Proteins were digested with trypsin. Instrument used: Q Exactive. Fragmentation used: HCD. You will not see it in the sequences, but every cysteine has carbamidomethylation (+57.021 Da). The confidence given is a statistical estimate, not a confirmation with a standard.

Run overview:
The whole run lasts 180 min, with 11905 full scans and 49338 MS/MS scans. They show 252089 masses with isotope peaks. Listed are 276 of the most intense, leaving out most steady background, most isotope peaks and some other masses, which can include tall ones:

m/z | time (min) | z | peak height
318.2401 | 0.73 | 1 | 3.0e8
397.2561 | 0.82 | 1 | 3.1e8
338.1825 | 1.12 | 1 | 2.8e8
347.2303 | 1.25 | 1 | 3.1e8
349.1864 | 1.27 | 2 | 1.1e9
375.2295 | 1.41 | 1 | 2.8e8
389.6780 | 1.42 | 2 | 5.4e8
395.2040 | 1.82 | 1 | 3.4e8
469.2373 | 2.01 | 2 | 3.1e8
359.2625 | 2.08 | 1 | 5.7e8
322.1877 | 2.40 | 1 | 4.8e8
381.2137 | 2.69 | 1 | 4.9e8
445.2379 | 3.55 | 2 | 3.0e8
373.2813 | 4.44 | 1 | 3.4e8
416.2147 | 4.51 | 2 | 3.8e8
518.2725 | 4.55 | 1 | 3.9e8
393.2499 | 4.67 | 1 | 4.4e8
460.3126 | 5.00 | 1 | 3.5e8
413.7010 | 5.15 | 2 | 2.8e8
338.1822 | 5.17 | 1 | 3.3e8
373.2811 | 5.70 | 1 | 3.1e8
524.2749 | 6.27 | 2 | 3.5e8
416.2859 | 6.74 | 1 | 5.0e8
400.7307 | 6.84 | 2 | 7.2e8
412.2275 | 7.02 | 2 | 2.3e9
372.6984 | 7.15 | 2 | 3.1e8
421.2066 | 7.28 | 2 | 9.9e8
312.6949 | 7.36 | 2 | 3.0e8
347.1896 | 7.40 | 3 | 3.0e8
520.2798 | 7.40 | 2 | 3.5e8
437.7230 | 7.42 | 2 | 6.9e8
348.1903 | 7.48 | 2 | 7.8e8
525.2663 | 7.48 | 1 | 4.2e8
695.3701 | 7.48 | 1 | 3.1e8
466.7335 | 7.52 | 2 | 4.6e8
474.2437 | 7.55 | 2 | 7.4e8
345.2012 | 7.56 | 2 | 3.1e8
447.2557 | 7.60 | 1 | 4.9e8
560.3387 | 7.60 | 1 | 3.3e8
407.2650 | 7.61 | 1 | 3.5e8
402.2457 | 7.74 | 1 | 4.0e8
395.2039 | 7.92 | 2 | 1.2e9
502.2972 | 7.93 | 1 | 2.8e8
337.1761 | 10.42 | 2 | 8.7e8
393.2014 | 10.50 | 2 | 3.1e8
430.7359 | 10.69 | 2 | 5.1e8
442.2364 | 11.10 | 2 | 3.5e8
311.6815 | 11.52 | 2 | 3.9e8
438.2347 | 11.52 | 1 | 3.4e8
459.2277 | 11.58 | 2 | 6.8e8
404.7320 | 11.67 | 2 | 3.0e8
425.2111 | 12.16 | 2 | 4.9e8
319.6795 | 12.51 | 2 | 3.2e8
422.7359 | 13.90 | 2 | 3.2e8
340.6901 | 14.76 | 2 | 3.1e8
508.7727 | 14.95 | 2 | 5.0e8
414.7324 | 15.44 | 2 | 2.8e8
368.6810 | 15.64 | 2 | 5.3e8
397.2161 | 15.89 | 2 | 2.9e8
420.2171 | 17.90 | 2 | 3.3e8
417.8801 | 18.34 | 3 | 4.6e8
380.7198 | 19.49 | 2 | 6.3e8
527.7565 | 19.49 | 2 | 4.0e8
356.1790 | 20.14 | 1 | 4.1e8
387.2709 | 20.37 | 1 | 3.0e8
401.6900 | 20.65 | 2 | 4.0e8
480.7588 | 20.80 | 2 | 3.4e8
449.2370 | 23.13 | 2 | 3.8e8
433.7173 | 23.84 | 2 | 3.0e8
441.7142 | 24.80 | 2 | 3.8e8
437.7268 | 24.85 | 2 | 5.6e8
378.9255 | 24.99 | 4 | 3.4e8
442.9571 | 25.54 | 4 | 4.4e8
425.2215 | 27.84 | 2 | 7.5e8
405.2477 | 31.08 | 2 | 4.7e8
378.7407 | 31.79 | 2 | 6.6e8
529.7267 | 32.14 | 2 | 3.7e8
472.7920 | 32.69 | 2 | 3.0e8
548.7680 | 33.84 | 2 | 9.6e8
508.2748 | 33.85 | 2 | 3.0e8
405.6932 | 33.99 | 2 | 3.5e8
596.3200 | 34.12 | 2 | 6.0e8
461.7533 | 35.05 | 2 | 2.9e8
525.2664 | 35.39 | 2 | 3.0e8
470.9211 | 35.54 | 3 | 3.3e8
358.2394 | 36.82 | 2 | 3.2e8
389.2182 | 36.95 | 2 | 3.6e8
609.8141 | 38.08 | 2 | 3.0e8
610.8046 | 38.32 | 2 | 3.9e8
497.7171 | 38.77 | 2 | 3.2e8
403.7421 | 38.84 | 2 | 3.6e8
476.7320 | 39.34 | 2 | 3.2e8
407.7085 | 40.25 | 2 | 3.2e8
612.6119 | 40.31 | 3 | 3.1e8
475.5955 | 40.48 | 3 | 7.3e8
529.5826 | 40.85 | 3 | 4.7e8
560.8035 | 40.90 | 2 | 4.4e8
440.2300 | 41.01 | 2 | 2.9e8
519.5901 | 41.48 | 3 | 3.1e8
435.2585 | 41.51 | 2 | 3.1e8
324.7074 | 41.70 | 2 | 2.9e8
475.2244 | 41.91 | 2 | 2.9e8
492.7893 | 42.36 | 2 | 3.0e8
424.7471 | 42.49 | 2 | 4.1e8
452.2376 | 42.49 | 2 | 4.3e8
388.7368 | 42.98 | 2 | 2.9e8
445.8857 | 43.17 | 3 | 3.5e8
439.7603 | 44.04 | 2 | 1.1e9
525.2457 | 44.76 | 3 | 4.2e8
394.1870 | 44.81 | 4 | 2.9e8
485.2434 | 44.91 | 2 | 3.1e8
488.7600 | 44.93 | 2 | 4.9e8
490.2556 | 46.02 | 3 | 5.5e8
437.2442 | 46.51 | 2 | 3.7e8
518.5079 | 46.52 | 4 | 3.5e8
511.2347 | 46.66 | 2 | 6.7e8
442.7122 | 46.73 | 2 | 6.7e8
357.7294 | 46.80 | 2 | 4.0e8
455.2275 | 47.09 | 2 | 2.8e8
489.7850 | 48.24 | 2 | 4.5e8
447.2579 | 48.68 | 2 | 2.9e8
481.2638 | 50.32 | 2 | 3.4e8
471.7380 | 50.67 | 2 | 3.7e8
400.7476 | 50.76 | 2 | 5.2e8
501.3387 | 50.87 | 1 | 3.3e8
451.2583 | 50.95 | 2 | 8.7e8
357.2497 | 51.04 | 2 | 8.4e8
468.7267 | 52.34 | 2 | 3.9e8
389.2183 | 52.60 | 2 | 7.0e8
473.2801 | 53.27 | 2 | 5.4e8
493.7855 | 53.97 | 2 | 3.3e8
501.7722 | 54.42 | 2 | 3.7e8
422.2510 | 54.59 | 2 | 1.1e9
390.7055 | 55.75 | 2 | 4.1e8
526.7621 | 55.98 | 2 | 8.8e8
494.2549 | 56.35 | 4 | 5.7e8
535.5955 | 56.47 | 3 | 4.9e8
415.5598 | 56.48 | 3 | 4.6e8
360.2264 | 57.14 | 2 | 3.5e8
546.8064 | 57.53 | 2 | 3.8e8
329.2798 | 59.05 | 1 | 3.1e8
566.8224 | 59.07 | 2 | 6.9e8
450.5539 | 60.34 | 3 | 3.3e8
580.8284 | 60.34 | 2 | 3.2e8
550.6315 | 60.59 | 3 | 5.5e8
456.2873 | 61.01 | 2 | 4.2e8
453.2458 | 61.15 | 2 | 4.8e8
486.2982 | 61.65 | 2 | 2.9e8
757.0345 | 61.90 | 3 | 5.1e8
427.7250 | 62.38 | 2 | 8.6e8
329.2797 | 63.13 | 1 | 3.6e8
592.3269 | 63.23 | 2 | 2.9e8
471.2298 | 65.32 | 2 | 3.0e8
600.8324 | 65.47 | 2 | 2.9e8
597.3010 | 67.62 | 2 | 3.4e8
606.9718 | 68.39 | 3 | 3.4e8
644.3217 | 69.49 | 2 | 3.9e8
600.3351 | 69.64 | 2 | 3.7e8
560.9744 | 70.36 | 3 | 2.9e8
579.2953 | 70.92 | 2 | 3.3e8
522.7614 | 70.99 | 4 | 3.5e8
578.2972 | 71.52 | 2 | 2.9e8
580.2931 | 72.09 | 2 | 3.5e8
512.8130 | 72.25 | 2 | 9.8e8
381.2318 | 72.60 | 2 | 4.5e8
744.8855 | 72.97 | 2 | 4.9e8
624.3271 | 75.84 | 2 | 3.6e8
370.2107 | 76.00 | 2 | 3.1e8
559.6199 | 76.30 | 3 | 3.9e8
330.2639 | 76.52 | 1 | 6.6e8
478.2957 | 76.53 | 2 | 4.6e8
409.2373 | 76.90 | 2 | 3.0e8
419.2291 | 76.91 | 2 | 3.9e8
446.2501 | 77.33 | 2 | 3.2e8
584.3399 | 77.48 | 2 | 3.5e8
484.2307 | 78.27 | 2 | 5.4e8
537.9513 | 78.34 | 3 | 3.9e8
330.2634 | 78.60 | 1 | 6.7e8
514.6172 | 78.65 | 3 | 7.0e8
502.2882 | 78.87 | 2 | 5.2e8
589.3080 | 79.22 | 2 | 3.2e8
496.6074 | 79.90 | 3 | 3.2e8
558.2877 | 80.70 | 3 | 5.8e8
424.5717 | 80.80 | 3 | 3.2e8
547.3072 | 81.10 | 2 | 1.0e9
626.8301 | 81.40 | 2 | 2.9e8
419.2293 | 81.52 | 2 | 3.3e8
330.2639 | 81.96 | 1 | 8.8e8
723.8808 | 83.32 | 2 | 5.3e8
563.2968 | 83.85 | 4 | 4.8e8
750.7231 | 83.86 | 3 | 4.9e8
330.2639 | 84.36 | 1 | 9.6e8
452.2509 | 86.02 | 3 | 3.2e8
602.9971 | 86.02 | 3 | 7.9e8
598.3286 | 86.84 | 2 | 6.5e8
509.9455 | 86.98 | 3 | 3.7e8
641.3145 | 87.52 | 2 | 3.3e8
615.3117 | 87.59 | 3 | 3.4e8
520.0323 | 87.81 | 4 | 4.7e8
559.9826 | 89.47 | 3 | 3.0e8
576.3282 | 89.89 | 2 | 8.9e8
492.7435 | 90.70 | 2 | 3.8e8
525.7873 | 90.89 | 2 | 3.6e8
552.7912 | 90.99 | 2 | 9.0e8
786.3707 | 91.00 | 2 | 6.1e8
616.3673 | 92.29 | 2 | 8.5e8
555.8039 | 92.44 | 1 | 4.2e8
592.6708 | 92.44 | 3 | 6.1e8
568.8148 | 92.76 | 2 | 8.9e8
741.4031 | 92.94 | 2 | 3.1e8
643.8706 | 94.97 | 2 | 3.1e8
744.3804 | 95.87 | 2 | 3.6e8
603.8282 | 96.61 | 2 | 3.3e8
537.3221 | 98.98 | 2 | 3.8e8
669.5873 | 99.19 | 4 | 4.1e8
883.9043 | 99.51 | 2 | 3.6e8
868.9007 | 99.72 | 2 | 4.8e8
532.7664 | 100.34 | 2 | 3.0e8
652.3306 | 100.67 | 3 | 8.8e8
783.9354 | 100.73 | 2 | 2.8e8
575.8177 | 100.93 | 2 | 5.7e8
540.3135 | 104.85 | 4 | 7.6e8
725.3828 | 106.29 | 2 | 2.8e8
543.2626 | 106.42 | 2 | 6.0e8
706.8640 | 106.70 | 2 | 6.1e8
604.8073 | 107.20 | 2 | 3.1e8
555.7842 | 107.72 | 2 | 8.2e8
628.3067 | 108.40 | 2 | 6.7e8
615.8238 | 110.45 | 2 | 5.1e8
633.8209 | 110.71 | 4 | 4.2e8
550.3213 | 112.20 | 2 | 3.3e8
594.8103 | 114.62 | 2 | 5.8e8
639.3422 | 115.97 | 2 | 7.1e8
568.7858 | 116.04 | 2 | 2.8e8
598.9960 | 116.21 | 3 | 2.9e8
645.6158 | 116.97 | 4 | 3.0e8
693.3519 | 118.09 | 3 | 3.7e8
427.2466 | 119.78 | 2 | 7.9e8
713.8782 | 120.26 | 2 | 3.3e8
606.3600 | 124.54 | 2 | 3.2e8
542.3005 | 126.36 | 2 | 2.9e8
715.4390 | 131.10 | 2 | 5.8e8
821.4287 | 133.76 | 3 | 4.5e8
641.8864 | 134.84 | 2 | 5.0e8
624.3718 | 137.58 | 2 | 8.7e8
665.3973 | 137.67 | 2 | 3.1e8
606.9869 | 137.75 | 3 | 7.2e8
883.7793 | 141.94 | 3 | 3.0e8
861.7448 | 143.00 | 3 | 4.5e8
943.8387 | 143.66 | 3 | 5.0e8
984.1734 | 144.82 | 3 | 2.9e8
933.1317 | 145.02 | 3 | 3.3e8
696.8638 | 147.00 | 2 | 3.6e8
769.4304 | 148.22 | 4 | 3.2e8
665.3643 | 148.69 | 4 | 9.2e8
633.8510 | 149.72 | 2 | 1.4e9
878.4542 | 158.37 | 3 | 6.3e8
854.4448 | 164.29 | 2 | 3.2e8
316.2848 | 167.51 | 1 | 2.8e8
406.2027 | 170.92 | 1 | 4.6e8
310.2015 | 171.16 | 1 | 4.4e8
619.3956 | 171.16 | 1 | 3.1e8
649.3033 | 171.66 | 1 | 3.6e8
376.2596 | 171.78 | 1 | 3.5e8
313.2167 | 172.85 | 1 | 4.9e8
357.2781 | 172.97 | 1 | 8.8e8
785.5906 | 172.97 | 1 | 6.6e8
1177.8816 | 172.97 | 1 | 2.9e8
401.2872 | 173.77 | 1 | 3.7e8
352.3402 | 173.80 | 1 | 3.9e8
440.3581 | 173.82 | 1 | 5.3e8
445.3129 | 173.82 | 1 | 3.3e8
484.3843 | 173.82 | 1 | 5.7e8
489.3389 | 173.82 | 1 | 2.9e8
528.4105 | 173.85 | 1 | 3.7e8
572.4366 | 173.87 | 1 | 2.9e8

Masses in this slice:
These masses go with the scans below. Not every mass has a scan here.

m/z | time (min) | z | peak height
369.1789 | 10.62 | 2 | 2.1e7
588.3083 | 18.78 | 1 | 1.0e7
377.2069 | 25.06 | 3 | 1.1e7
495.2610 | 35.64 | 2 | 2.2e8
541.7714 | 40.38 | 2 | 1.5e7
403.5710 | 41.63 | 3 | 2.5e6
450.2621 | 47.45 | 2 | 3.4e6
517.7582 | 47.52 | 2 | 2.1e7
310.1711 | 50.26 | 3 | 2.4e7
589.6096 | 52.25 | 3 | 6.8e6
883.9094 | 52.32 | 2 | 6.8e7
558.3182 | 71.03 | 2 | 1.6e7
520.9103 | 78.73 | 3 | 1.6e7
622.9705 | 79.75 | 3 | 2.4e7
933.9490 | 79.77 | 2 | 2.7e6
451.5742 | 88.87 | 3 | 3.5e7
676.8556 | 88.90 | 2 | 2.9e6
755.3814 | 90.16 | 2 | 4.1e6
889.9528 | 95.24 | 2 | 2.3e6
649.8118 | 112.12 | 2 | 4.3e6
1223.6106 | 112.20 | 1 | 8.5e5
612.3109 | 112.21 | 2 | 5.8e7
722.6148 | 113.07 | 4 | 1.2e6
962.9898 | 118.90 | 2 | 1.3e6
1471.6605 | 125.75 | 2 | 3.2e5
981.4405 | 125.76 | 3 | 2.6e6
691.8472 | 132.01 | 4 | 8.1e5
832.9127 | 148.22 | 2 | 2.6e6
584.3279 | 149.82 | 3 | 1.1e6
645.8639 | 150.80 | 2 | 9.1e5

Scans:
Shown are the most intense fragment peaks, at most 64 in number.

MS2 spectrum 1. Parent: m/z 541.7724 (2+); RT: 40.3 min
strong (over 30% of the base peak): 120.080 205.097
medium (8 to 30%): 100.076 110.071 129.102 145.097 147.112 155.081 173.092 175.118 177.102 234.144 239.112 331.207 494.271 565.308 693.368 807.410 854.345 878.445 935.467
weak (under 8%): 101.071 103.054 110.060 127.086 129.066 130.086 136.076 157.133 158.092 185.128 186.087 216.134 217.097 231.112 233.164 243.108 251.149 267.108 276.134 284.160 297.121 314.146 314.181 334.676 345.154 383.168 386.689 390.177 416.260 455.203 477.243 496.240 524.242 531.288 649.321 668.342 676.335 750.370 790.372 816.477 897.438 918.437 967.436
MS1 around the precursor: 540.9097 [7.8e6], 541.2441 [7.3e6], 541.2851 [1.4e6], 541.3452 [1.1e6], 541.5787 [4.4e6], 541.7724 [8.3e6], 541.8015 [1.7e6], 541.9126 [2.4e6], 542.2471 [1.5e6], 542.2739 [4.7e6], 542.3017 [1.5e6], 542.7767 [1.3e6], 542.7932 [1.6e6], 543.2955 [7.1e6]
Best match: FGANQAYGVR
Certainty: firm, 99%
Competing matches: none
Assignments: 120.080 (imm(F)), 205.097 (b2), 565.308 (y5), 494.271 (y4), 175.118 (y1), 177.102 (a2), 331.207 (y3), 807.410 (y7), 935.467 (y9), 693.368 (y6), 878.445 (y8), 158.092 (y1-NH3), 243.108 (internal-NQ), 276.134 (b3), 101.071 (imm(Q)), 676.335 (y6-NH3), 129.066 (internal-GA), 136.076 (imm(Y)), 390.177 (b4), 186.087 (internal-AN), 314.146 (internal-ANQ), 314.181 (y3-NH3), 918.437 (y9-NH3), 477.243 (y4-NH3)

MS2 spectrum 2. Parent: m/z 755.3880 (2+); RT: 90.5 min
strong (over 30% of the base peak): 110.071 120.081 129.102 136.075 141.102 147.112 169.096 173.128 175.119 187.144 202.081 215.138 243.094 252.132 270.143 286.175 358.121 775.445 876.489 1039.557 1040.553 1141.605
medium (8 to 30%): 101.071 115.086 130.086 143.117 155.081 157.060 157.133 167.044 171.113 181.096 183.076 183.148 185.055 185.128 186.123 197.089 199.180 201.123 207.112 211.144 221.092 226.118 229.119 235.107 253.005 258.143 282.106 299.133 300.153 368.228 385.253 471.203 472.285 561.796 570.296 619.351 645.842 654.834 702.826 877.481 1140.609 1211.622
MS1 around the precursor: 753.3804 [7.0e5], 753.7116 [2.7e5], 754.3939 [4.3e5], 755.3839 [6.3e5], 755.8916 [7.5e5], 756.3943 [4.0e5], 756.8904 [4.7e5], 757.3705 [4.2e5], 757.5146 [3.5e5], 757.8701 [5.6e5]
Best match: SNPATYTGVFSPIR
Certainty: firm, 99%
Competing matches: none
Assignments: 136.075 (imm(Y)), 120.081 (imm(F)), 202.081 (b2), 175.119 (y1), 775.445 (y7), 876.489 (y8), 1040.553 (y9 13C), 1141.605 (y10 13C), 270.143 (internal-PAT), 1039.557 (y9), 252.132 (internal-PAT-H2O), 1140.609 (y10), 619.351 (y5), 645.842 (y12-H2O²⁺), 472.285 (y4), 299.133 (b3), 282.106 (b3-NH3), 385.253 (y3), 185.055 (b2-NH3), 368.228 (y3-NH3), 561.796 (y10-H2O²⁺), 258.143 (internal-TGV), 1211.622 (y11)

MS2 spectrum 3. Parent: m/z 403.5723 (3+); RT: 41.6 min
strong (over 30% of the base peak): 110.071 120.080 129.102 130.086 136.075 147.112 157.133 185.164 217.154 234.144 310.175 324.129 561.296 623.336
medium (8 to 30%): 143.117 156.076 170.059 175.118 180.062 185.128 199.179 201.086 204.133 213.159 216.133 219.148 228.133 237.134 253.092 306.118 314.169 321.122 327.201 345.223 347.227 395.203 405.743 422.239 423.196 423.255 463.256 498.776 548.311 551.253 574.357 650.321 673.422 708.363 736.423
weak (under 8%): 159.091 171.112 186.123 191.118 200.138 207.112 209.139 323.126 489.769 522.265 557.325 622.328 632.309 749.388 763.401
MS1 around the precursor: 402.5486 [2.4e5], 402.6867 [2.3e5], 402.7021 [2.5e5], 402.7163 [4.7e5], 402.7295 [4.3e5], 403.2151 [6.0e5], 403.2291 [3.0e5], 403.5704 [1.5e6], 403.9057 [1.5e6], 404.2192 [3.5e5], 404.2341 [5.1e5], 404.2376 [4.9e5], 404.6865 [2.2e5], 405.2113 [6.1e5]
Best match: LVADHVQVISK
Certainty: firm, 99%
Competing matches: none
Assignments: 185.164 (a2), 129.102 (y1-H2O), 110.071 (imm(H)), 147.112 (y1), 234.144 (y2), 130.086 (y1-NH3), 324.129 (internal-ADH), 405.743 (y7²⁺), 423.196 (internal-VADH), 216.133 (y2-H2O), 498.776 (y9²⁺), 347.227 (y3), 673.422 (y6), 213.159 (b2), 574.357 (y5), 548.311 (y10²⁺), 463.256 (y8²⁺), 327.201 (internal-VQV), 557.325 (y5-NH3), 489.769 (y9-H2O²⁺), 763.401 (b7)

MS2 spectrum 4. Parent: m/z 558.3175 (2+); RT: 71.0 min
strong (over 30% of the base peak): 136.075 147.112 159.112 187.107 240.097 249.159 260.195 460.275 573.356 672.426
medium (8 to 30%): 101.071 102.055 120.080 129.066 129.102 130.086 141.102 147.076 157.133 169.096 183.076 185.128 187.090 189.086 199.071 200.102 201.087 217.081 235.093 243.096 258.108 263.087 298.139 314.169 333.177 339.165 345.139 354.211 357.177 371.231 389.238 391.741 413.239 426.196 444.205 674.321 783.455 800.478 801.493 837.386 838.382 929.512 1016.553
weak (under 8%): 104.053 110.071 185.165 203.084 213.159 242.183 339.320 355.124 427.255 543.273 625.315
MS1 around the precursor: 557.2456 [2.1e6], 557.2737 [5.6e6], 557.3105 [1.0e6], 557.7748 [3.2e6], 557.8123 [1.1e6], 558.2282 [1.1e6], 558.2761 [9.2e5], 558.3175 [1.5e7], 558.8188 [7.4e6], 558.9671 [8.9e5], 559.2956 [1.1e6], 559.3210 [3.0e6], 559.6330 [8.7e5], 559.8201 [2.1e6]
Best match: VSEQVLAELK
Certainty: firm, 99%
Competing matches: none
Assignments: 573.356 (y5), 159.112 (a2), 260.195 (y2), 460.275 (y4), 672.426 (y6), 240.097 (internal-EQ-H2O), 187.107 (b2), 147.112 (y1), 129.102 (y1-H2O), 102.055 (imm(E)), 169.096 (b2-H2O), 800.478 (y7), 1016.553 (y9), 298.139 (b3-H2O), 101.071 (imm(Q)), 339.165 (internal-EQV-H2O), 345.139 (internal-SEQ), 130.086 (y1-NH3), 189.086 (internal-SE-CO), 258.108 (internal-EQ), 217.081 (internal-SE), 314.169 (internal-LAE), 157.133 (internal-LA-CO), 929.512 (y8), 371.231 (y3-H2O), 185.128 (internal-LA), 444.205 (b4), 783.455 (y7-NH3), 201.087 (internal-AE), 391.741 (y7-H2O²⁺), 389.238 (y3), 413.239 (internal-VLAE), 426.196 (b4-H2O), 199.071 (internal-SE-H2O), 357.177 (internal-EQV), 183.076 (internal-AE-H2O), 185.165 (internal-VL-CO), 213.159 (internal-VL), 427.255 (internal-LAEL), 543.273 (b5), 242.183 (y2-H2O)

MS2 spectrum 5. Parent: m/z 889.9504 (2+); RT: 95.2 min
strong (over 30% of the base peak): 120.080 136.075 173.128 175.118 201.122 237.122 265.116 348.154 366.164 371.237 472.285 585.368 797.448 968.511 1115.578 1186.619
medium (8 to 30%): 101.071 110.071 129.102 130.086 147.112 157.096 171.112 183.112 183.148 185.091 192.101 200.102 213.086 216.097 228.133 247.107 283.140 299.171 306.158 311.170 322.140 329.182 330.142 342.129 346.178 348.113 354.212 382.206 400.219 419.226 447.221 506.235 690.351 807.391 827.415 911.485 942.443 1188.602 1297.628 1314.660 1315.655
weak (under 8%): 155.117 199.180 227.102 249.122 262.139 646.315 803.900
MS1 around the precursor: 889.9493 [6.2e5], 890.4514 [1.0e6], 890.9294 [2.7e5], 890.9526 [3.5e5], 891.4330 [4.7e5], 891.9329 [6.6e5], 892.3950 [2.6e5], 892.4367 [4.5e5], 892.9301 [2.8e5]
Best match: TYTVQAFGNPDITPVR
Certainty: firm, 99%
Competing matches: none
Assignments: 348.154 (b3-H2O), 237.122 (a2), 265.116 (b2), 797.448 (y7), 968.511 (y9), 136.075 (imm(Y)), 366.164 (b3), 585.368 (y5), 472.285 (y4), 175.118 (y1), 173.128 (internal-TV-CO), 371.237 (y3), 1115.578 (y10), 120.080 (imm(F)), 1186.619 (y11), 201.122 (internal-TV), 447.221 (b4-H2O), 228.133 (internal-VQ), 329.182 (internal-TVQ), 101.071 (imm(Q)), 247.107 (b2-H2O), 200.102 (internal-QA), 911.485 (y8), 183.112 (internal-TV-H2O), 311.170 (internal-TVQ-H2O), 354.212 (y3-NH3), 185.091 (internal-PD-CO), 213.086 (internal-PD), 400.219 (internal-TVQA), 299.171 (internal-VQA), 646.315 (b6-H2O)

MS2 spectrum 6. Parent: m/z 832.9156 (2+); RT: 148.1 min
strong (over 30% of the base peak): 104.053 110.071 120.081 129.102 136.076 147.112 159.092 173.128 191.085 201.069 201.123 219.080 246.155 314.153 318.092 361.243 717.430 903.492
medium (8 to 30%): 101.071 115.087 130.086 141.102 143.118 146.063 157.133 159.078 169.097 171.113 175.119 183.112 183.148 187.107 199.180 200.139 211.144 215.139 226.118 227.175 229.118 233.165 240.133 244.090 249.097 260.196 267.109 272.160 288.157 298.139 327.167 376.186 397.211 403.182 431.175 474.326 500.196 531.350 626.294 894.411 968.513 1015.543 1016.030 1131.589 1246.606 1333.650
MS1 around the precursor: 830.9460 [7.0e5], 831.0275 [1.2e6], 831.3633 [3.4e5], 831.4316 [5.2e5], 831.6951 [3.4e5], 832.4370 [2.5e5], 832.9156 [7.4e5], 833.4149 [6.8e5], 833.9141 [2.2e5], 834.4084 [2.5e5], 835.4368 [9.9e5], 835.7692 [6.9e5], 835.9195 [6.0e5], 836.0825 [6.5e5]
Best match: MSISDDIADWGITLK
Certainty: firm, 99%
Competing matches: none
Assignments: 219.080 (b2), 129.102 (y1-H2O), 314.153 (b3-H2O), 147.112 (y1), 717.430 (y6), 903.492 (y8), 361.243 (y3), 201.069 (b2-H2O), 191.085 (a2), 104.053 (imm(M)), 159.092 (imm(W)), 318.092 (internal-SDD), 130.086 (y1-NH3), 531.350 (y5), 1333.650 (y12), 260.196 (y2), 431.175 (internal-ISDD), 474.326 (y4), 403.182 (internal-SISD), 272.160 (internal-GIT), 288.157 (internal-SIS)

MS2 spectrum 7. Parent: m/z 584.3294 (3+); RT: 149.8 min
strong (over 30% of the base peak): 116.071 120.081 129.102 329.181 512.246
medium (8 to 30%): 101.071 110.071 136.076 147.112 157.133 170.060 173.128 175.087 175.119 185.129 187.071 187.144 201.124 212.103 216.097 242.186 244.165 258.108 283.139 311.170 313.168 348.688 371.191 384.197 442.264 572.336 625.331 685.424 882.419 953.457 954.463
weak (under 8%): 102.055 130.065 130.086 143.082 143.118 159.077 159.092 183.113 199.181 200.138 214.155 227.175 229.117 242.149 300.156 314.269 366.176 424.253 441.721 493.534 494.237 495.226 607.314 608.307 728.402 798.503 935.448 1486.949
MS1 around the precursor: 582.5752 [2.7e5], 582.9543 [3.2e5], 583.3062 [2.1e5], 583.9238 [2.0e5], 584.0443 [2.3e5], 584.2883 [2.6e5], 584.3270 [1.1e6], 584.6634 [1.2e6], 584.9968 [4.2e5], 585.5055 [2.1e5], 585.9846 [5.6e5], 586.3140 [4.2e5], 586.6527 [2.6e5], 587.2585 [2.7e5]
Best match: PNATQLAADAILSQLKP
Certainty: firm, 99%
Competing matches: none
Assignments: 116.071 (y1), 329.181 (internal-LSQ), 512.246 (b5), 625.331 (b6), 244.165 (y2), 101.071 (imm(Q)), 442.264 (internal-ILSQ), 882.419 (b9), 212.103 (b2), 283.139 (b3), 258.108 (internal-AAD), 311.170 (internal-LSQ-H2O), 954.463 (b10 13C), 685.424 (y6), 371.191 (internal-LAAD), 953.457 (b10), 572.336 (y5), 798.503 (y7), 607.314 (b6-H2O), 366.176 (b4-H2O), 300.156 (internal-DAI), 494.237 (b5-H2O), 495.226 (b5-NH3), 608.307 (b6-NH3), 935.448 (b10-H2O)

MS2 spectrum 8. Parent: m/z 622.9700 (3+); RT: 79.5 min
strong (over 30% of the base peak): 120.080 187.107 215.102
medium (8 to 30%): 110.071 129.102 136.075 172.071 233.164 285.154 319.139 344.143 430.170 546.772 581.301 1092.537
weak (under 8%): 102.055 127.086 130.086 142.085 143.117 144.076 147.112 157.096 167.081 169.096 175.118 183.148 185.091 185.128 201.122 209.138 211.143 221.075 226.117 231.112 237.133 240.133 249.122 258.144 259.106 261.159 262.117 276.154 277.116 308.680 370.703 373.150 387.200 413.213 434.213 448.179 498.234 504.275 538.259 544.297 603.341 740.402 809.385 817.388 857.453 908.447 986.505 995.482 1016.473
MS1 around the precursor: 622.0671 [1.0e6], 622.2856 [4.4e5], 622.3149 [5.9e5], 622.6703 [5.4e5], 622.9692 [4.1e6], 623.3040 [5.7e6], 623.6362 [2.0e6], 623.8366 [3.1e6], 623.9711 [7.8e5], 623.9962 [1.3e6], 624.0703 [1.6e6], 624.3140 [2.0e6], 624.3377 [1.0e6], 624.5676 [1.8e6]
Best match: DVEFNGIPSVNNPAHEK
Certainty: firm, 99%
Competing matches: none
Assignments: 187.107 (a2), 215.102 (b2), 120.080 (imm(F)), 1092.537 (y10), 110.071 (imm(H)), 546.772 (y10²⁺), 129.102 (y1-H2O), 319.139 (internal-FNG), 172.071 (internal-NG), 581.301 (y5), 285.154 (internal-NGI), 344.143 (b3), 249.122 (internal-EF-CO), 102.055 (imm(E)), 262.117 (internal-FN), 147.112 (y1), 809.385 (y7), 183.148 (internal-IP-CO), 185.091 (internal-PS), 169.096 (internal-PA), 413.213 (y3), 277.116 (internal-EF), 259.106 (internal-EF-H2O), 995.482 (y9), 157.096 (internal-PS-CO), 211.143 (internal-IP), 448.179 (internal-EFNG), 538.259 (y10-NH3²⁺), 908.447 (y8), 258.144 (y2-H2O), 130.086 (y1-NH3), 167.081 (internal-PS-H2O), 144.076 (internal-NG-CO), 276.154 (y2)

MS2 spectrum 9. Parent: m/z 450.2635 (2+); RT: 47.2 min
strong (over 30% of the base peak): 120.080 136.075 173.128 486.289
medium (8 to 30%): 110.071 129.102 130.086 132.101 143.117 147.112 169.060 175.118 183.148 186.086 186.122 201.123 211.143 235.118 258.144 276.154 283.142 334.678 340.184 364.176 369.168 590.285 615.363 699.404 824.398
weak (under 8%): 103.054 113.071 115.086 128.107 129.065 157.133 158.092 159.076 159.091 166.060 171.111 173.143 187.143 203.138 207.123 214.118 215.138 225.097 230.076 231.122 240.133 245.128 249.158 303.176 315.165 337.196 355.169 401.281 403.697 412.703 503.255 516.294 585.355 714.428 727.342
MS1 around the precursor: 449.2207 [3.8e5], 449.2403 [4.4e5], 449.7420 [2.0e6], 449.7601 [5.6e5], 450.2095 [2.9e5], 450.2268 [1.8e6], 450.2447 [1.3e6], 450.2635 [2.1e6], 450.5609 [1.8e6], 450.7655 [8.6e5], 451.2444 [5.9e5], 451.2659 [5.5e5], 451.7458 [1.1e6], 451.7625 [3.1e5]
Best match: SINVPIEK
Certainty: fair, 75%
Competing matches: something else, speculative, 25%
Assignments: 173.128 (a2), 486.289 (y4), 129.102 (y1-H2O), 699.404 (y6), 201.123 (b2), 147.112 (y1), 258.144 (y2-H2O), 340.184 (internal-PIE), 276.154 (y2), 130.086 (y1-NH3), 315.165 (b3), 585.355 (y5)

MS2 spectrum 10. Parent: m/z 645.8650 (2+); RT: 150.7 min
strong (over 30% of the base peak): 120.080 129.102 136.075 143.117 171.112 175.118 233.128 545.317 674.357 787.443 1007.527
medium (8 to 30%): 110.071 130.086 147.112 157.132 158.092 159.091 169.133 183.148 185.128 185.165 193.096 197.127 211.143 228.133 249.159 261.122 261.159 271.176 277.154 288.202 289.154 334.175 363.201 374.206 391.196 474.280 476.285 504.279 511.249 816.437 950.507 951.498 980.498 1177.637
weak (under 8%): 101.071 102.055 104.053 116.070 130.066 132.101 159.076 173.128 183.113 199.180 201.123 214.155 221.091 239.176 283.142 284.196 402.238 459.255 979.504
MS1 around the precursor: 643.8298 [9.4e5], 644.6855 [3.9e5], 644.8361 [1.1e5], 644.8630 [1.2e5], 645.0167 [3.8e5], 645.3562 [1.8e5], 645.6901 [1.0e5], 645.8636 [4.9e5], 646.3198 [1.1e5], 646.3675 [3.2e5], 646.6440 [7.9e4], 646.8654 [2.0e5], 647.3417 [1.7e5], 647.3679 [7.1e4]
Best match: IGLGYIEAWLR
Certainty: firm, 99%
Competing matches: none
Assignments: 136.075 (imm(Y)), 1007.527 (y8), 787.443 (y6), 674.357 (y5), 171.112 (b2), 175.118 (y1), 545.317 (y4), 143.117 (a2), 159.091 (imm(W)), 1177.637 (y10), 950.507 (y7), 249.159 (internal-YI-CO), 228.133 (internal-GLG), 334.175 (internal-LGY), 391.196 (internal-GLGY), 474.280 (y3), 476.285 (a5), 193.096 (internal-GY-CO), 158.092 (y1-NH3), 288.202 (y2), 504.279 (b5), 277.154 (internal-YI), 271.176 (y2-NH3), 284.196 (b3), 102.055 (imm(E)), 221.091 (internal-GY)

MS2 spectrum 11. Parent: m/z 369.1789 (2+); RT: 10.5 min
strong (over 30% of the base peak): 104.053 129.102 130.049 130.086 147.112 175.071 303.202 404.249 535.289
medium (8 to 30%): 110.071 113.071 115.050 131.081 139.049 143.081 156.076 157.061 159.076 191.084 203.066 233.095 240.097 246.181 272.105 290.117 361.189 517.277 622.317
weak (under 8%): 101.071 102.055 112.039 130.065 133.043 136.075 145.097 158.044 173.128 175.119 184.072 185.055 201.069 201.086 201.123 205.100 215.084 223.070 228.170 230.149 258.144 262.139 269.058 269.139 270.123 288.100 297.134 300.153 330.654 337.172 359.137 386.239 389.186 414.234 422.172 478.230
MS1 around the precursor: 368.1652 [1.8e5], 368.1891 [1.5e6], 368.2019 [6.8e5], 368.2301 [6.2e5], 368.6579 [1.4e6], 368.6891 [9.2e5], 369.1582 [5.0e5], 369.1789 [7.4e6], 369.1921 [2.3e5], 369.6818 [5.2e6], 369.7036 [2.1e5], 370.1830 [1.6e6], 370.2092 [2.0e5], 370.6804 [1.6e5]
Best match: DSMTGVK
Certainty: firm, 98%
Competing matches: none
Assignments: 175.071 (a2), 147.112 (y1), 404.249 (y4), 129.102 (y1-H2O), 104.053 (imm(M)), 130.086 (y1-NH3), 535.289 (y5), 303.202 (y3), 203.066 (b2), 272.105 (internal-MTG-H2O), 246.181 (y2), 159.076 (internal-TG), 290.117 (internal-MTG), 131.081 (internal-TG-CO), 517.277 (y5-H2O), 622.317 (y6), 233.095 (internal-MT), 258.144 (internal-TGV), 386.239 (y4-H2O), 185.055 (b2-H2O), 205.100 (internal-MT-CO), 215.084 (internal-MT-H2O), 389.186 (internal-MTGV), 228.170 (y2-H2O)

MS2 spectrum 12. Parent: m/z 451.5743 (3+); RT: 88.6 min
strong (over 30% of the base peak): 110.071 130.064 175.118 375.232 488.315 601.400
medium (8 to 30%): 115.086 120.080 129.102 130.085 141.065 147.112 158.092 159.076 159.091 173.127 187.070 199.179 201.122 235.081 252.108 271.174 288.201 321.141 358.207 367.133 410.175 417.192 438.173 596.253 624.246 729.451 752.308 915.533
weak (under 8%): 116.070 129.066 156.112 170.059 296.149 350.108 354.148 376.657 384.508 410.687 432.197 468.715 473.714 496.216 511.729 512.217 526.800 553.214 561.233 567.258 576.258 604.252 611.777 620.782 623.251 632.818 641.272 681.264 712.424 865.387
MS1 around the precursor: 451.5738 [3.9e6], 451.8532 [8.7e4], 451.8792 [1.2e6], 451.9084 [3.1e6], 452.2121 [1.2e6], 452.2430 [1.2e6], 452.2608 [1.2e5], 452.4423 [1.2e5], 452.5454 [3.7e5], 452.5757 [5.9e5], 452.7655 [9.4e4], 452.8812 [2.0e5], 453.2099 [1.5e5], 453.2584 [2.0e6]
Best match: ADNHWQLISLR
Certainty: firm, 99%
Competing matches: none
Assignments: 375.232 (y3), 175.118 (y1), 488.315 (y4), 110.071 (imm(H)), 601.400 (y5), 173.127 (internal-IS-CO), 159.091 (imm(W)), 158.092 (y1-NH3), 752.308 (b6), 252.108 (internal-NH), 201.122 (internal-IS), 159.076 (a2), 410.175 (a4), 438.173 (b4), 187.070 (b2), 729.451 (y6), 624.246 (b5), 596.253 (a5), 915.533 (y7), 288.201 (y2), 358.207 (y3-NH3), 271.174 (y2-NH3), 367.133 (internal-DNH), 712.424 (y6-NH3), 632.818 (y10-NH3²⁺), 376.657 (b6²⁺), 865.387 (b7), 526.800 (y8²⁺), 553.214 (internal-DNHW)

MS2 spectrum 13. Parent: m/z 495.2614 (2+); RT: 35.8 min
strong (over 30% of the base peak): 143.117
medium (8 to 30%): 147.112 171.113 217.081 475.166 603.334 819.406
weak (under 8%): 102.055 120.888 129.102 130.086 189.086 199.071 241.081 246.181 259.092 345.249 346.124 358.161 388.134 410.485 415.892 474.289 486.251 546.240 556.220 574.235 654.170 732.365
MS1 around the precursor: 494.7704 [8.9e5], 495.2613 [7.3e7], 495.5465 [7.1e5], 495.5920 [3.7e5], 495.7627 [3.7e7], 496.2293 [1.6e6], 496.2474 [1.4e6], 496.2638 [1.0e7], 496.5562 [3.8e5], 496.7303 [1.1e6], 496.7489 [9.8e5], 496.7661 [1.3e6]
Best match: GISEEEVVK
Certainty: firm, 99%
Competing matches: none
Assignments: 143.117 (a2), 819.406 (y7), 171.113 (b2), 475.166 (internal-SEEE), 147.112 (y1), 603.334 (y5), 217.081 (internal-SE), 246.181 (y2), 189.086 (internal-SE-CO), 346.124 (internal-SEE), 259.092 (internal-EE), 129.102 (y1-H2O), 130.086 (y1-NH3), 358.161 (internal-EEV), 388.134 (internal-EEE), 345.249 (y3), 102.055 (imm(E)), 241.081 (internal-EE-H2O), 474.289 (y4), 486.251 (parent-H2O²⁺), 199.071 (internal-SE-H2O)

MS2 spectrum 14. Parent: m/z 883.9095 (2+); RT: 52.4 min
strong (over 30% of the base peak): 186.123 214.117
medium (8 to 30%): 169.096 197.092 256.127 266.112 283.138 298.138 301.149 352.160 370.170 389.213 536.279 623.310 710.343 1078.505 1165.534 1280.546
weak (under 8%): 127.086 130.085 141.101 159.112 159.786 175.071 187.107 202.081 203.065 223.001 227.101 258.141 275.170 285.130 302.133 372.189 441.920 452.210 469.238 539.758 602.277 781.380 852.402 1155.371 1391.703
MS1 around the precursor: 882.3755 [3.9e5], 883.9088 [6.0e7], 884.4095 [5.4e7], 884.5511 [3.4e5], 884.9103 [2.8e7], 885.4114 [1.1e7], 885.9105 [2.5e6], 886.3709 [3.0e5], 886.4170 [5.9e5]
Best match: NVSSVDSPEAASSFNQK
Certainty: firm, 99%
Competing matches: none
Assignments: 186.123 (a2), 214.117 (b2), 1078.505 (y10), 710.343 (y6), 169.096 (internal-VS-H2O), 370.170 (b4-H2O), 301.149 (b3), 389.213 (y3), 623.310 (y5), 197.092 (b2-NH3), 298.138 (internal-PEA), 1165.534 (y11), 536.279 (y4), 283.138 (b3-H2O), 539.758 (y10²⁺), 469.238 (b5-H2O), 781.380 (y7), 175.071 (internal-SS), 302.133 (internal-SVD), 187.107 (internal-VS), 203.065 (internal-DS), 602.277 (b6), 159.112 (internal-VS-CO), 258.141 (y2-NH3), 275.170 (y2), 372.189 (y3-NH3), 227.101 (internal-PE), 130.085 (y1-NH3)

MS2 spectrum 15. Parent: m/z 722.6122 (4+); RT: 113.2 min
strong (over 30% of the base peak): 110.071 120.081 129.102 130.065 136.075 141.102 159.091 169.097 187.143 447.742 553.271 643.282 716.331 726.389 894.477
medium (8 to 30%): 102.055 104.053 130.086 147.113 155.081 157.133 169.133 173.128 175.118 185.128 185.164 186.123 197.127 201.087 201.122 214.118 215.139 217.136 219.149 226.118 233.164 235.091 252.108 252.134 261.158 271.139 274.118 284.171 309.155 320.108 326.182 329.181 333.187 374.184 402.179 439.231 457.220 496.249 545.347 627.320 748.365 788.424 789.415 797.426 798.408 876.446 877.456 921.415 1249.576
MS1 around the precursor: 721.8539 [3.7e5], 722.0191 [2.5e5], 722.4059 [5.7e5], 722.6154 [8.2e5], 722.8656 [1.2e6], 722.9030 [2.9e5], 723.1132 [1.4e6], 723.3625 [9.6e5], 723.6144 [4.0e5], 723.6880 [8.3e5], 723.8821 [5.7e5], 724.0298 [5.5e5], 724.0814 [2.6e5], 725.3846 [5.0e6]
Best match: GGVGMMITGGISPNHEGWLVPAGGTLNHK
Certainty: good, 90%
Competing matches: none
Assignments: 894.477 (y9), 447.742 (y9²⁺), 110.071 (imm(H)), 159.091 (imm(W)), 129.102 (y1-H2O), 726.389 (y7), 147.113 (y1), 326.182 (y6-H2O²⁺), 186.123 (a3), 797.426 (y8), 104.053 (imm(M)), 877.456 (y9-NH3), 130.086 (y1-NH3), 214.118 (b3), 226.118 (internal-PAG), 402.179 (b5), 271.139 (b4), 284.171 (y2), 439.231 (y9-NH3²⁺), 374.184 (a5), 102.055 (imm(E)), 329.181 (internal-TLN), 320.108 (internal-GMM)

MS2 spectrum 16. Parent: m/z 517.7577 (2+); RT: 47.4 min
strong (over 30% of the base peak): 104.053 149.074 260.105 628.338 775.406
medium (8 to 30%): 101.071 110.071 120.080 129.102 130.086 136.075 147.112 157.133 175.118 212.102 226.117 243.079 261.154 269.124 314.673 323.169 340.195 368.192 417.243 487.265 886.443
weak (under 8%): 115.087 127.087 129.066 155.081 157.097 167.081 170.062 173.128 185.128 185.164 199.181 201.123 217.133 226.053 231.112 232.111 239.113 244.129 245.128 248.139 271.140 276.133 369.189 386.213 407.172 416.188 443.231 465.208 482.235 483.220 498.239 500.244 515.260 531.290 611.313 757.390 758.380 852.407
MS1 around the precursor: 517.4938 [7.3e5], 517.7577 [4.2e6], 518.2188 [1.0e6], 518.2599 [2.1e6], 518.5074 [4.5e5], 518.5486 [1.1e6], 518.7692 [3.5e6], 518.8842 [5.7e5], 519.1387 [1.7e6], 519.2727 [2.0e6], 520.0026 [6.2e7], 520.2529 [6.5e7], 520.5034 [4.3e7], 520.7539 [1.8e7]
Best match: MQFPNGVNK
Certainty: firm, 99%
Competing matches: none
Assignments: 104.053 (imm(M)), 260.105 (b2), 628.338 (y6), 775.406 (y7), 243.079 (b2-NH3), 120.080 (imm(F)), 129.102 (y1-H2O), 261.154 (y2), 269.124 (internal-PNG), 212.102 (internal-PN), 417.243 (y4), 147.112 (y1), 314.673 (y6²⁺), 368.192 (internal-PNGV), 101.071 (imm(Q)), 130.086 (y1-NH3), 886.443 (y8-NH3), 611.313 (y6-NH3), 531.290 (y5), 245.128 (internal-FP), 248.139 (internal-QF-CO), 407.172 (b3), 232.111 (a2), 244.129 (y2-NH3), 217.133 (internal-FP-CO), 482.235 (internal-PNGVN), 271.140 (internal-NGV), 157.097 (internal-GV), 758.380 (y7-NH3), 416.188 (internal-FPNG), 276.133 (internal-QF)

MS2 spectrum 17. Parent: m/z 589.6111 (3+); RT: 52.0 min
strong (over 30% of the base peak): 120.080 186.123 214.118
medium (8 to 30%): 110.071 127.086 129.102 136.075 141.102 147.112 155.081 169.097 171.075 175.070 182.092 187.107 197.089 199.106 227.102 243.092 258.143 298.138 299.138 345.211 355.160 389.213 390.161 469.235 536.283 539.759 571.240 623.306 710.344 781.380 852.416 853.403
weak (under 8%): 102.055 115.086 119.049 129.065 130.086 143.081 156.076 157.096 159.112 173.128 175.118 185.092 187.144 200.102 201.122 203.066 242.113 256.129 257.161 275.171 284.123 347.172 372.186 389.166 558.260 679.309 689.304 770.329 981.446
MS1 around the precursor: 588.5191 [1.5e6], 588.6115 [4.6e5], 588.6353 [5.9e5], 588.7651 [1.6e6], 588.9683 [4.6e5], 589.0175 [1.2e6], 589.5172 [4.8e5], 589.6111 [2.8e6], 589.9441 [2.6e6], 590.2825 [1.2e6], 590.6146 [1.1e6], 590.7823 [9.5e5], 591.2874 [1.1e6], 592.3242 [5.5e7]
Same neutral mass as scan 14, at another charge and at about the same time. The peaks in common include scan 14's b2, y2, y3, y4, y5, y6, y7 and y10²⁺.
Best match: NVSSVDSPEAASSFNQK
Certainty: firm, 99%
Competing matches: none
Assignments: 186.123 (a2), 120.080 (imm(F)), 214.118 (b2), 710.344 (y6), 169.097 (internal-VS-H2O), 227.102 (internal-PE), 129.102 (y1-H2O), 781.380 (y7), 258.143 (y2-NH3), 852.416 (y8), 298.138 (internal-PEA), 623.306 (y5), 147.112 (y1), 389.213 (y3), 199.106 (internal-PE-CO), 536.283 (y4), 187.107 (internal-VS), 539.759 (y10²⁺), 175.070 (internal-SS), 197.089 (b2-NH3), 469.235 (b5-H2O), 102.055 (imm(E)), 130.086 (y1-NH3), 159.112 (internal-VS-CO), 372.186 (y3-NH3), 203.066 (internal-DS), 275.171 (y2), 689.304 (b7), 157.096 (internal-SP-CO), 143.081 (internal-AA), 389.166 (internal-SSVD), 257.161 (y2-H2O), 284.123 (b3-NH3), 185.092 (internal-SP), 115.086 (internal-AA-CO)

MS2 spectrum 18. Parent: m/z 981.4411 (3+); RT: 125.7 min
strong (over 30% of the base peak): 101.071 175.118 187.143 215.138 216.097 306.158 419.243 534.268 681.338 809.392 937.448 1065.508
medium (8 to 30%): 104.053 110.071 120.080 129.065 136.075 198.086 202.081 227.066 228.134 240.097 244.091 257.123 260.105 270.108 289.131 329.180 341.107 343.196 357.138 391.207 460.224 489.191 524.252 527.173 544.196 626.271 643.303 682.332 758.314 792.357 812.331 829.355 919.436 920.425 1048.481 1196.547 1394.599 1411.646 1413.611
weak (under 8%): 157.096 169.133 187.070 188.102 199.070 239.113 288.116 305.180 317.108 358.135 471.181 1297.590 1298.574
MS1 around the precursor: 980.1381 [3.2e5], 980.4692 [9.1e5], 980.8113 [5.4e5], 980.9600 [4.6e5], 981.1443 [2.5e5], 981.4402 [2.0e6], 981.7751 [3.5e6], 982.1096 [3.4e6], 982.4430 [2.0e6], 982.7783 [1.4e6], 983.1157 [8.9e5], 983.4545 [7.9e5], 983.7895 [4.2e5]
Best match: TPQDNSDATNSDATINTMQQQFDIMR
Certainty: good, 90%
Competing matches: none
Assignments: 187.143 (internal-TI-CO), 306.158 (y2), 175.118 (y1), 419.243 (y3), 101.071 (imm(Q)), 534.268 (y4), 681.338 (y5), 215.138 (internal-TI), 216.097 (internal-TN), 809.392 (y6), 937.448 (y7), 1065.508 (y8), 244.091 (internal-QD), 1196.547 (y9), 1411.646 (y11), 1048.481 (y8-NH3), 104.053 (imm(M)), 198.086 (internal-TN-H2O), 920.425 (y7-NH3), 524.252 (y8-H2O²⁺), 257.123 (internal-QQ), 289.131 (y2-NH3), 228.134 (internal-IN), 792.357 (y6-NH3), 120.080 (imm(F)), 1394.599 (y11-NH3), 270.108 (internal-DAT-H2O), 260.105 (internal-MQ), 919.436 (y7-H2O), 329.180 (internal-TIN), 202.081 (internal-NS), 460.224 (y7-H2O²⁺), 188.102 (internal-TN-CO), 358.135 (internal-QDN), 187.070 (internal-DA), 1297.590 (y10), 317.108 (internal-DNS), 288.116 (internal-DAT)

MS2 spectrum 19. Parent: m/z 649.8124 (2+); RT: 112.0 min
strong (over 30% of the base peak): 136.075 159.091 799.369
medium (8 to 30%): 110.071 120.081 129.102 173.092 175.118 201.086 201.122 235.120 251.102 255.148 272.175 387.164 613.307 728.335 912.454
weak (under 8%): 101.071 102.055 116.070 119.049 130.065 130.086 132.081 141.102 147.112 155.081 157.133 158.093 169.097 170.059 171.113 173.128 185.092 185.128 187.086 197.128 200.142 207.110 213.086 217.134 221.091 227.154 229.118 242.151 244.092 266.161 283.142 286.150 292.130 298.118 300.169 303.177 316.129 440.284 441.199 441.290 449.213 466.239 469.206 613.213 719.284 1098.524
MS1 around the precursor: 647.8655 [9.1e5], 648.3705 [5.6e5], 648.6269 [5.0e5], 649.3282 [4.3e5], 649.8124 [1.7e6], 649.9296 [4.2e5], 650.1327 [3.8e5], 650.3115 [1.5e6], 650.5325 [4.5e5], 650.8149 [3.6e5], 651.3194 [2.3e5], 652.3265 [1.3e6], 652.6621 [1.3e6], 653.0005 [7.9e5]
Best match: AEWLADFYQR
Certainty: firm, 99%
Competing matches: none
Assignments: 159.091 (imm(W)), 136.075 (imm(Y)), 799.369 (y6), 613.307 (y4), 912.454 (y7), 272.175 (internal-WL-CO), 728.335 (y5), 120.081 (imm(F)), 173.092 (a2), 387.164 (b3), 175.118 (y1), 201.086 (b2), 102.055 (imm(E)), 1098.524 (y8), 185.128 (internal-LA), 466.239 (y3), 157.133 (internal-LA-CO), 300.169 (internal-WL), 286.150 (y2-NH3), 303.177 (y2), 101.071 (imm(Q)), 158.093 (y1-NH3), 449.213 (y3-NH3), 298.118 (internal-EW-H2O), 292.130 (internal-YQ), 316.129 (internal-EW)

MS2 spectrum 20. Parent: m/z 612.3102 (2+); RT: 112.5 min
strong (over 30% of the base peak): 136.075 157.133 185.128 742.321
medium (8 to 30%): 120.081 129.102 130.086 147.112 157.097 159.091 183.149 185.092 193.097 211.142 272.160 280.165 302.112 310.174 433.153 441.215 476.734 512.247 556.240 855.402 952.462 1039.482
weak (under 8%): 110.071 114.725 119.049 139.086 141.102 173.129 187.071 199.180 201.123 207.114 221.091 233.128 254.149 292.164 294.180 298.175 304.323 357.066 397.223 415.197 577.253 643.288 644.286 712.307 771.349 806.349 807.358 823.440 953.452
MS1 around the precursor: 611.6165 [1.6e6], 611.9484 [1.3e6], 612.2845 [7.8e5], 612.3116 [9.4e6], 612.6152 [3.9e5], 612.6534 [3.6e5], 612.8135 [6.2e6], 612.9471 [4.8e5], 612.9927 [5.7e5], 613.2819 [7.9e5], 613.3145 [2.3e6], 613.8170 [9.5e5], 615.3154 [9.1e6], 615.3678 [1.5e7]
Best match: ALSPLWDMYK
Certainty: firm, 99%
Competing matches: none
Assignments: 157.133 (a2), 185.128 (b2), 136.075 (imm(Y)), 742.321 (y5), 183.149 (internal-PL-CO), 476.734 (y7²⁺), 952.462 (y7), 855.402 (y6), 556.240 (y4), 157.097 (internal-SP-CO), 512.247 (internal-PLWD), 441.215 (y3), 147.112 (y1), 185.092 (internal-SP), 129.102 (y1-H2O), 1039.482 (y8), 130.086 (y1-NH3), 310.174 (y2), 211.142 (internal-PL), 280.165 (internal-LSP-H2O), 159.091 (imm(W)), 302.112 (internal-WD), 272.160 (b3), 433.153 (internal-WDM), 254.149 (b3-H2O), 201.123 (internal-LS), 415.197 (internal-LWD), 298.175 (internal-LSP), 806.349 (internal-PLWDMY), 292.164 (y2-H2O), 643.288 (internal-PLWDM), 173.129 (internal-LS-CO), 397.223 (internal-PLW)

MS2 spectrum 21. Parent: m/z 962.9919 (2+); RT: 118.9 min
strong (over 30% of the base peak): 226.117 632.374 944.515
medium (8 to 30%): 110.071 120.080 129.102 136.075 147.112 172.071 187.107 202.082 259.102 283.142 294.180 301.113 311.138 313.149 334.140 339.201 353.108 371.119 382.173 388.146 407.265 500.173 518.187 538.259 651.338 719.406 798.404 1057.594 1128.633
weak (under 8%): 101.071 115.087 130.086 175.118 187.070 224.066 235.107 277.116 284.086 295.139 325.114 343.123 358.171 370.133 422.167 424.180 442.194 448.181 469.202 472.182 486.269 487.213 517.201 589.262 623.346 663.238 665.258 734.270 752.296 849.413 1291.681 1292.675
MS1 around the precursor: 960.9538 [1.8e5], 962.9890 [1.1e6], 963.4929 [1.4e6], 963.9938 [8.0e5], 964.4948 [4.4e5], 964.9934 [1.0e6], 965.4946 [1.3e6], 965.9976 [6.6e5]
Best match: VSNGEFYALPQSPQLFK
Certainty: firm, 99%
Competing matches: none
Assignments: 944.515 (y8), 632.374 (y5), 226.117 (internal-PQ), 120.080 (imm(F)), 136.075 (imm(Y)), 1057.594 (y9), 339.201 (internal-LPQ), 719.406 (y6), 313.149 (internal-PQS), 301.113 (internal-NGE), 1128.633 (y10), 147.112 (y1), 259.102 (internal-SNG), 294.180 (y2), 129.102 (y1-H2O), 172.071 (internal-NG), 382.173 (internal-FYA), 311.138 (internal-FY), 202.082 (internal-SN), 334.140 (internal-GEF), 407.265 (y3), 388.146 (internal-SNGE), 187.107 (b2), 283.142 (b3-H2O), 538.259 (internal-PQSPQ), 130.086 (y1-NH3), 358.171 (b4), 235.107 (internal-YA), 486.269 (internal-PQLF), 101.071 (imm(Q)), 295.139 (internal-PQS-H2O), 187.070 (internal-GE), 487.213 (b5), 448.181 (internal-NGEF), 277.116 (internal-EF), 469.202 (b5-H2O)

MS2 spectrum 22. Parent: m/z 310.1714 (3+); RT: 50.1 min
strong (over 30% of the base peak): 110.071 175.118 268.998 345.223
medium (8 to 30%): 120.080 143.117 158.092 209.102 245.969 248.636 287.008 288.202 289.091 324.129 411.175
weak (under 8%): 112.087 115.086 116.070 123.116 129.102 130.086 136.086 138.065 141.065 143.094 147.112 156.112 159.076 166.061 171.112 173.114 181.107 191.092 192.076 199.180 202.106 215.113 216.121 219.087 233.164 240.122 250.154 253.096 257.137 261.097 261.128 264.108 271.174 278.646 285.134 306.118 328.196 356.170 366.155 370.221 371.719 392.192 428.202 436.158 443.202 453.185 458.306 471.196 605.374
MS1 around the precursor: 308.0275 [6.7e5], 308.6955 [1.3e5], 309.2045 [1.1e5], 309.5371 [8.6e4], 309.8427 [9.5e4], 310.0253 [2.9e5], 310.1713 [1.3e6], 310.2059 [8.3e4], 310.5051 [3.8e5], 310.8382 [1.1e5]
Best match: DAHFIGIR
Certainty: firm, 99%
Competing matches: none
Assignments: 345.223 (y3), 175.118 (y1), 110.071 (imm(H)), 120.080 (imm(F)), 143.117 (internal-IG-CO), 324.129 (b3), 158.092 (y1-NH3), 288.202 (y2), 209.102 (internal-AH), 605.374 (y5), 306.118 (b3-H2O), 453.185 (b4-H2O), 159.076 (a2), 171.112 (internal-IG), 285.134 (internal-HF), 458.306 (y4), 328.196 (y3-NH3), 257.137 (internal-HF-CO), 471.196 (b4), 371.719 (y6²⁺), 112.087 (imm(R-NH3)), 181.107 (internal-AH-CO), 271.174 (y2-NH3), 356.170 (internal-AHF), 443.202 (a4), 173.114 (y3²⁺)

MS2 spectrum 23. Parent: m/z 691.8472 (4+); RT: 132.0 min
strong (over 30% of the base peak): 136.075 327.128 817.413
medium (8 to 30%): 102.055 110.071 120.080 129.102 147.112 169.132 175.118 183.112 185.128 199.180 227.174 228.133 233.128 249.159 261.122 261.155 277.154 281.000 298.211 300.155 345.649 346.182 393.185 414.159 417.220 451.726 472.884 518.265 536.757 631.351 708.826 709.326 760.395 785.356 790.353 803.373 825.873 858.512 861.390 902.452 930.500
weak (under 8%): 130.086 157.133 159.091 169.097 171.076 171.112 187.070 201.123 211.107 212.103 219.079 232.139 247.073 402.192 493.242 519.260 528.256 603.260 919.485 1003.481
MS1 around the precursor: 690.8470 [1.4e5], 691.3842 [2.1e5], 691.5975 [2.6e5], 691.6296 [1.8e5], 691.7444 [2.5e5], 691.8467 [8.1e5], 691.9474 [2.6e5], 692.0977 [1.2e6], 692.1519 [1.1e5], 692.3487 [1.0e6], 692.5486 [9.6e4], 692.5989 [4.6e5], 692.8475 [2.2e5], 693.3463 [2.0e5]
Best match: NHDHVSIVTSPNDYAAILGELTANGR
Certainty: firm, 99%
Competing matches: none
Assignments: 136.075 (imm(Y)), 817.413 (y8), 327.128 (internal-PND), 518.265 (y5), 709.326 (b13²⁺ 13C), 708.826 (b13²⁺), 930.500 (y9), 417.220 (y4), 631.351 (y6), 861.390 (b16²⁺), 110.071 (imm(H)), 825.873 (b15²⁺), 393.185 (b7-H2O²⁺), 902.452 (b8), 199.180 (internal-IL-CO), 300.155 (internal-LGE), 175.118 (y1), 760.395 (y7), 346.182 (y3), 790.353 (b14²⁺), 803.373 (b7), 345.649 (b6²⁺), 298.211 (internal-AIL), 451.726 (b8²⁺), 414.159 (internal-SPND), 185.128 (internal-AI), 472.884 (b13³⁺), 102.055 (imm(E)), 227.174 (internal-IL), 785.356 (b7-H2O), 536.757 (b10-H2O²⁺), 183.112 (internal-SI-H2O), 201.123 (internal-SI), 212.103 (internal-PN), 603.260 (b5), 402.192 (b7²⁺), 232.139 (y2), 187.070 (internal-GE), 157.133 (internal-AI-CO), 171.112 (internal-LG), 1003.481 (b9), 493.242 (b9-H2O²⁺)

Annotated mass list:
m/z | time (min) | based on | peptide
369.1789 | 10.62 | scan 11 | DSMTGVK
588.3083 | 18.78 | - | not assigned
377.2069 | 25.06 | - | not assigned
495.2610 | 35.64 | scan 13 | GISEEEVVK
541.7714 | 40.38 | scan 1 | FGANQAYGVR
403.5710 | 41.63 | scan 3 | LVADHVQVISK
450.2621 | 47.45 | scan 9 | SINVPIEK (uncertain)
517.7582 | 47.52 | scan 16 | MQFPNGVNK
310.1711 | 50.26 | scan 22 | DAHFIGIR
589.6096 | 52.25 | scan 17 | NVSSVDSPEAASSFNQK
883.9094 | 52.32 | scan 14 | NVSSVDSPEAASSFNQK
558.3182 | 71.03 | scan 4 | VSEQVLAELK
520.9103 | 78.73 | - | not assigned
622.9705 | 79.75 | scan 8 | DVEFNGIPSVNNPAHEK
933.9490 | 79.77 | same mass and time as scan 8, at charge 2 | DVEFNGIPSVNNPAHEK
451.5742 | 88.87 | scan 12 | ADNHWQLISLR
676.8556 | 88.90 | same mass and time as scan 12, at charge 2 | ADNHWQLISLR
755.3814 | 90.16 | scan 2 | SNPATYTGVFSPIR
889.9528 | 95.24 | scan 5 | TYTVQAFGNPDITPVR
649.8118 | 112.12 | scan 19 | AEWLADFYQR
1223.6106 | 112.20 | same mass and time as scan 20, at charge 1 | ALSPLWDMYK
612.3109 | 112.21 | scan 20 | ALSPLWDMYK
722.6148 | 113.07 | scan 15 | GGVGMMITGGISPNHEGWLVPAGGTLNHK
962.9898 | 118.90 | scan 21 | VSNGEFYALPQSPQLFK
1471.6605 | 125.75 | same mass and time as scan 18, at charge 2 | TPQDNSDATNSDATINTMQQQFDIMR
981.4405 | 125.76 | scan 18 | TPQDNSDATNSDATINTMQQQFDIMR
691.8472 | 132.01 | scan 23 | NHDHVSIVTSPNDYAAILGELTANGR
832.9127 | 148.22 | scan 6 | MSISDDIADWGITLK
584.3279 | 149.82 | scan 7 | PNATQLAADAILSQLKP
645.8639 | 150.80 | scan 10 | IGLGYIEAWLR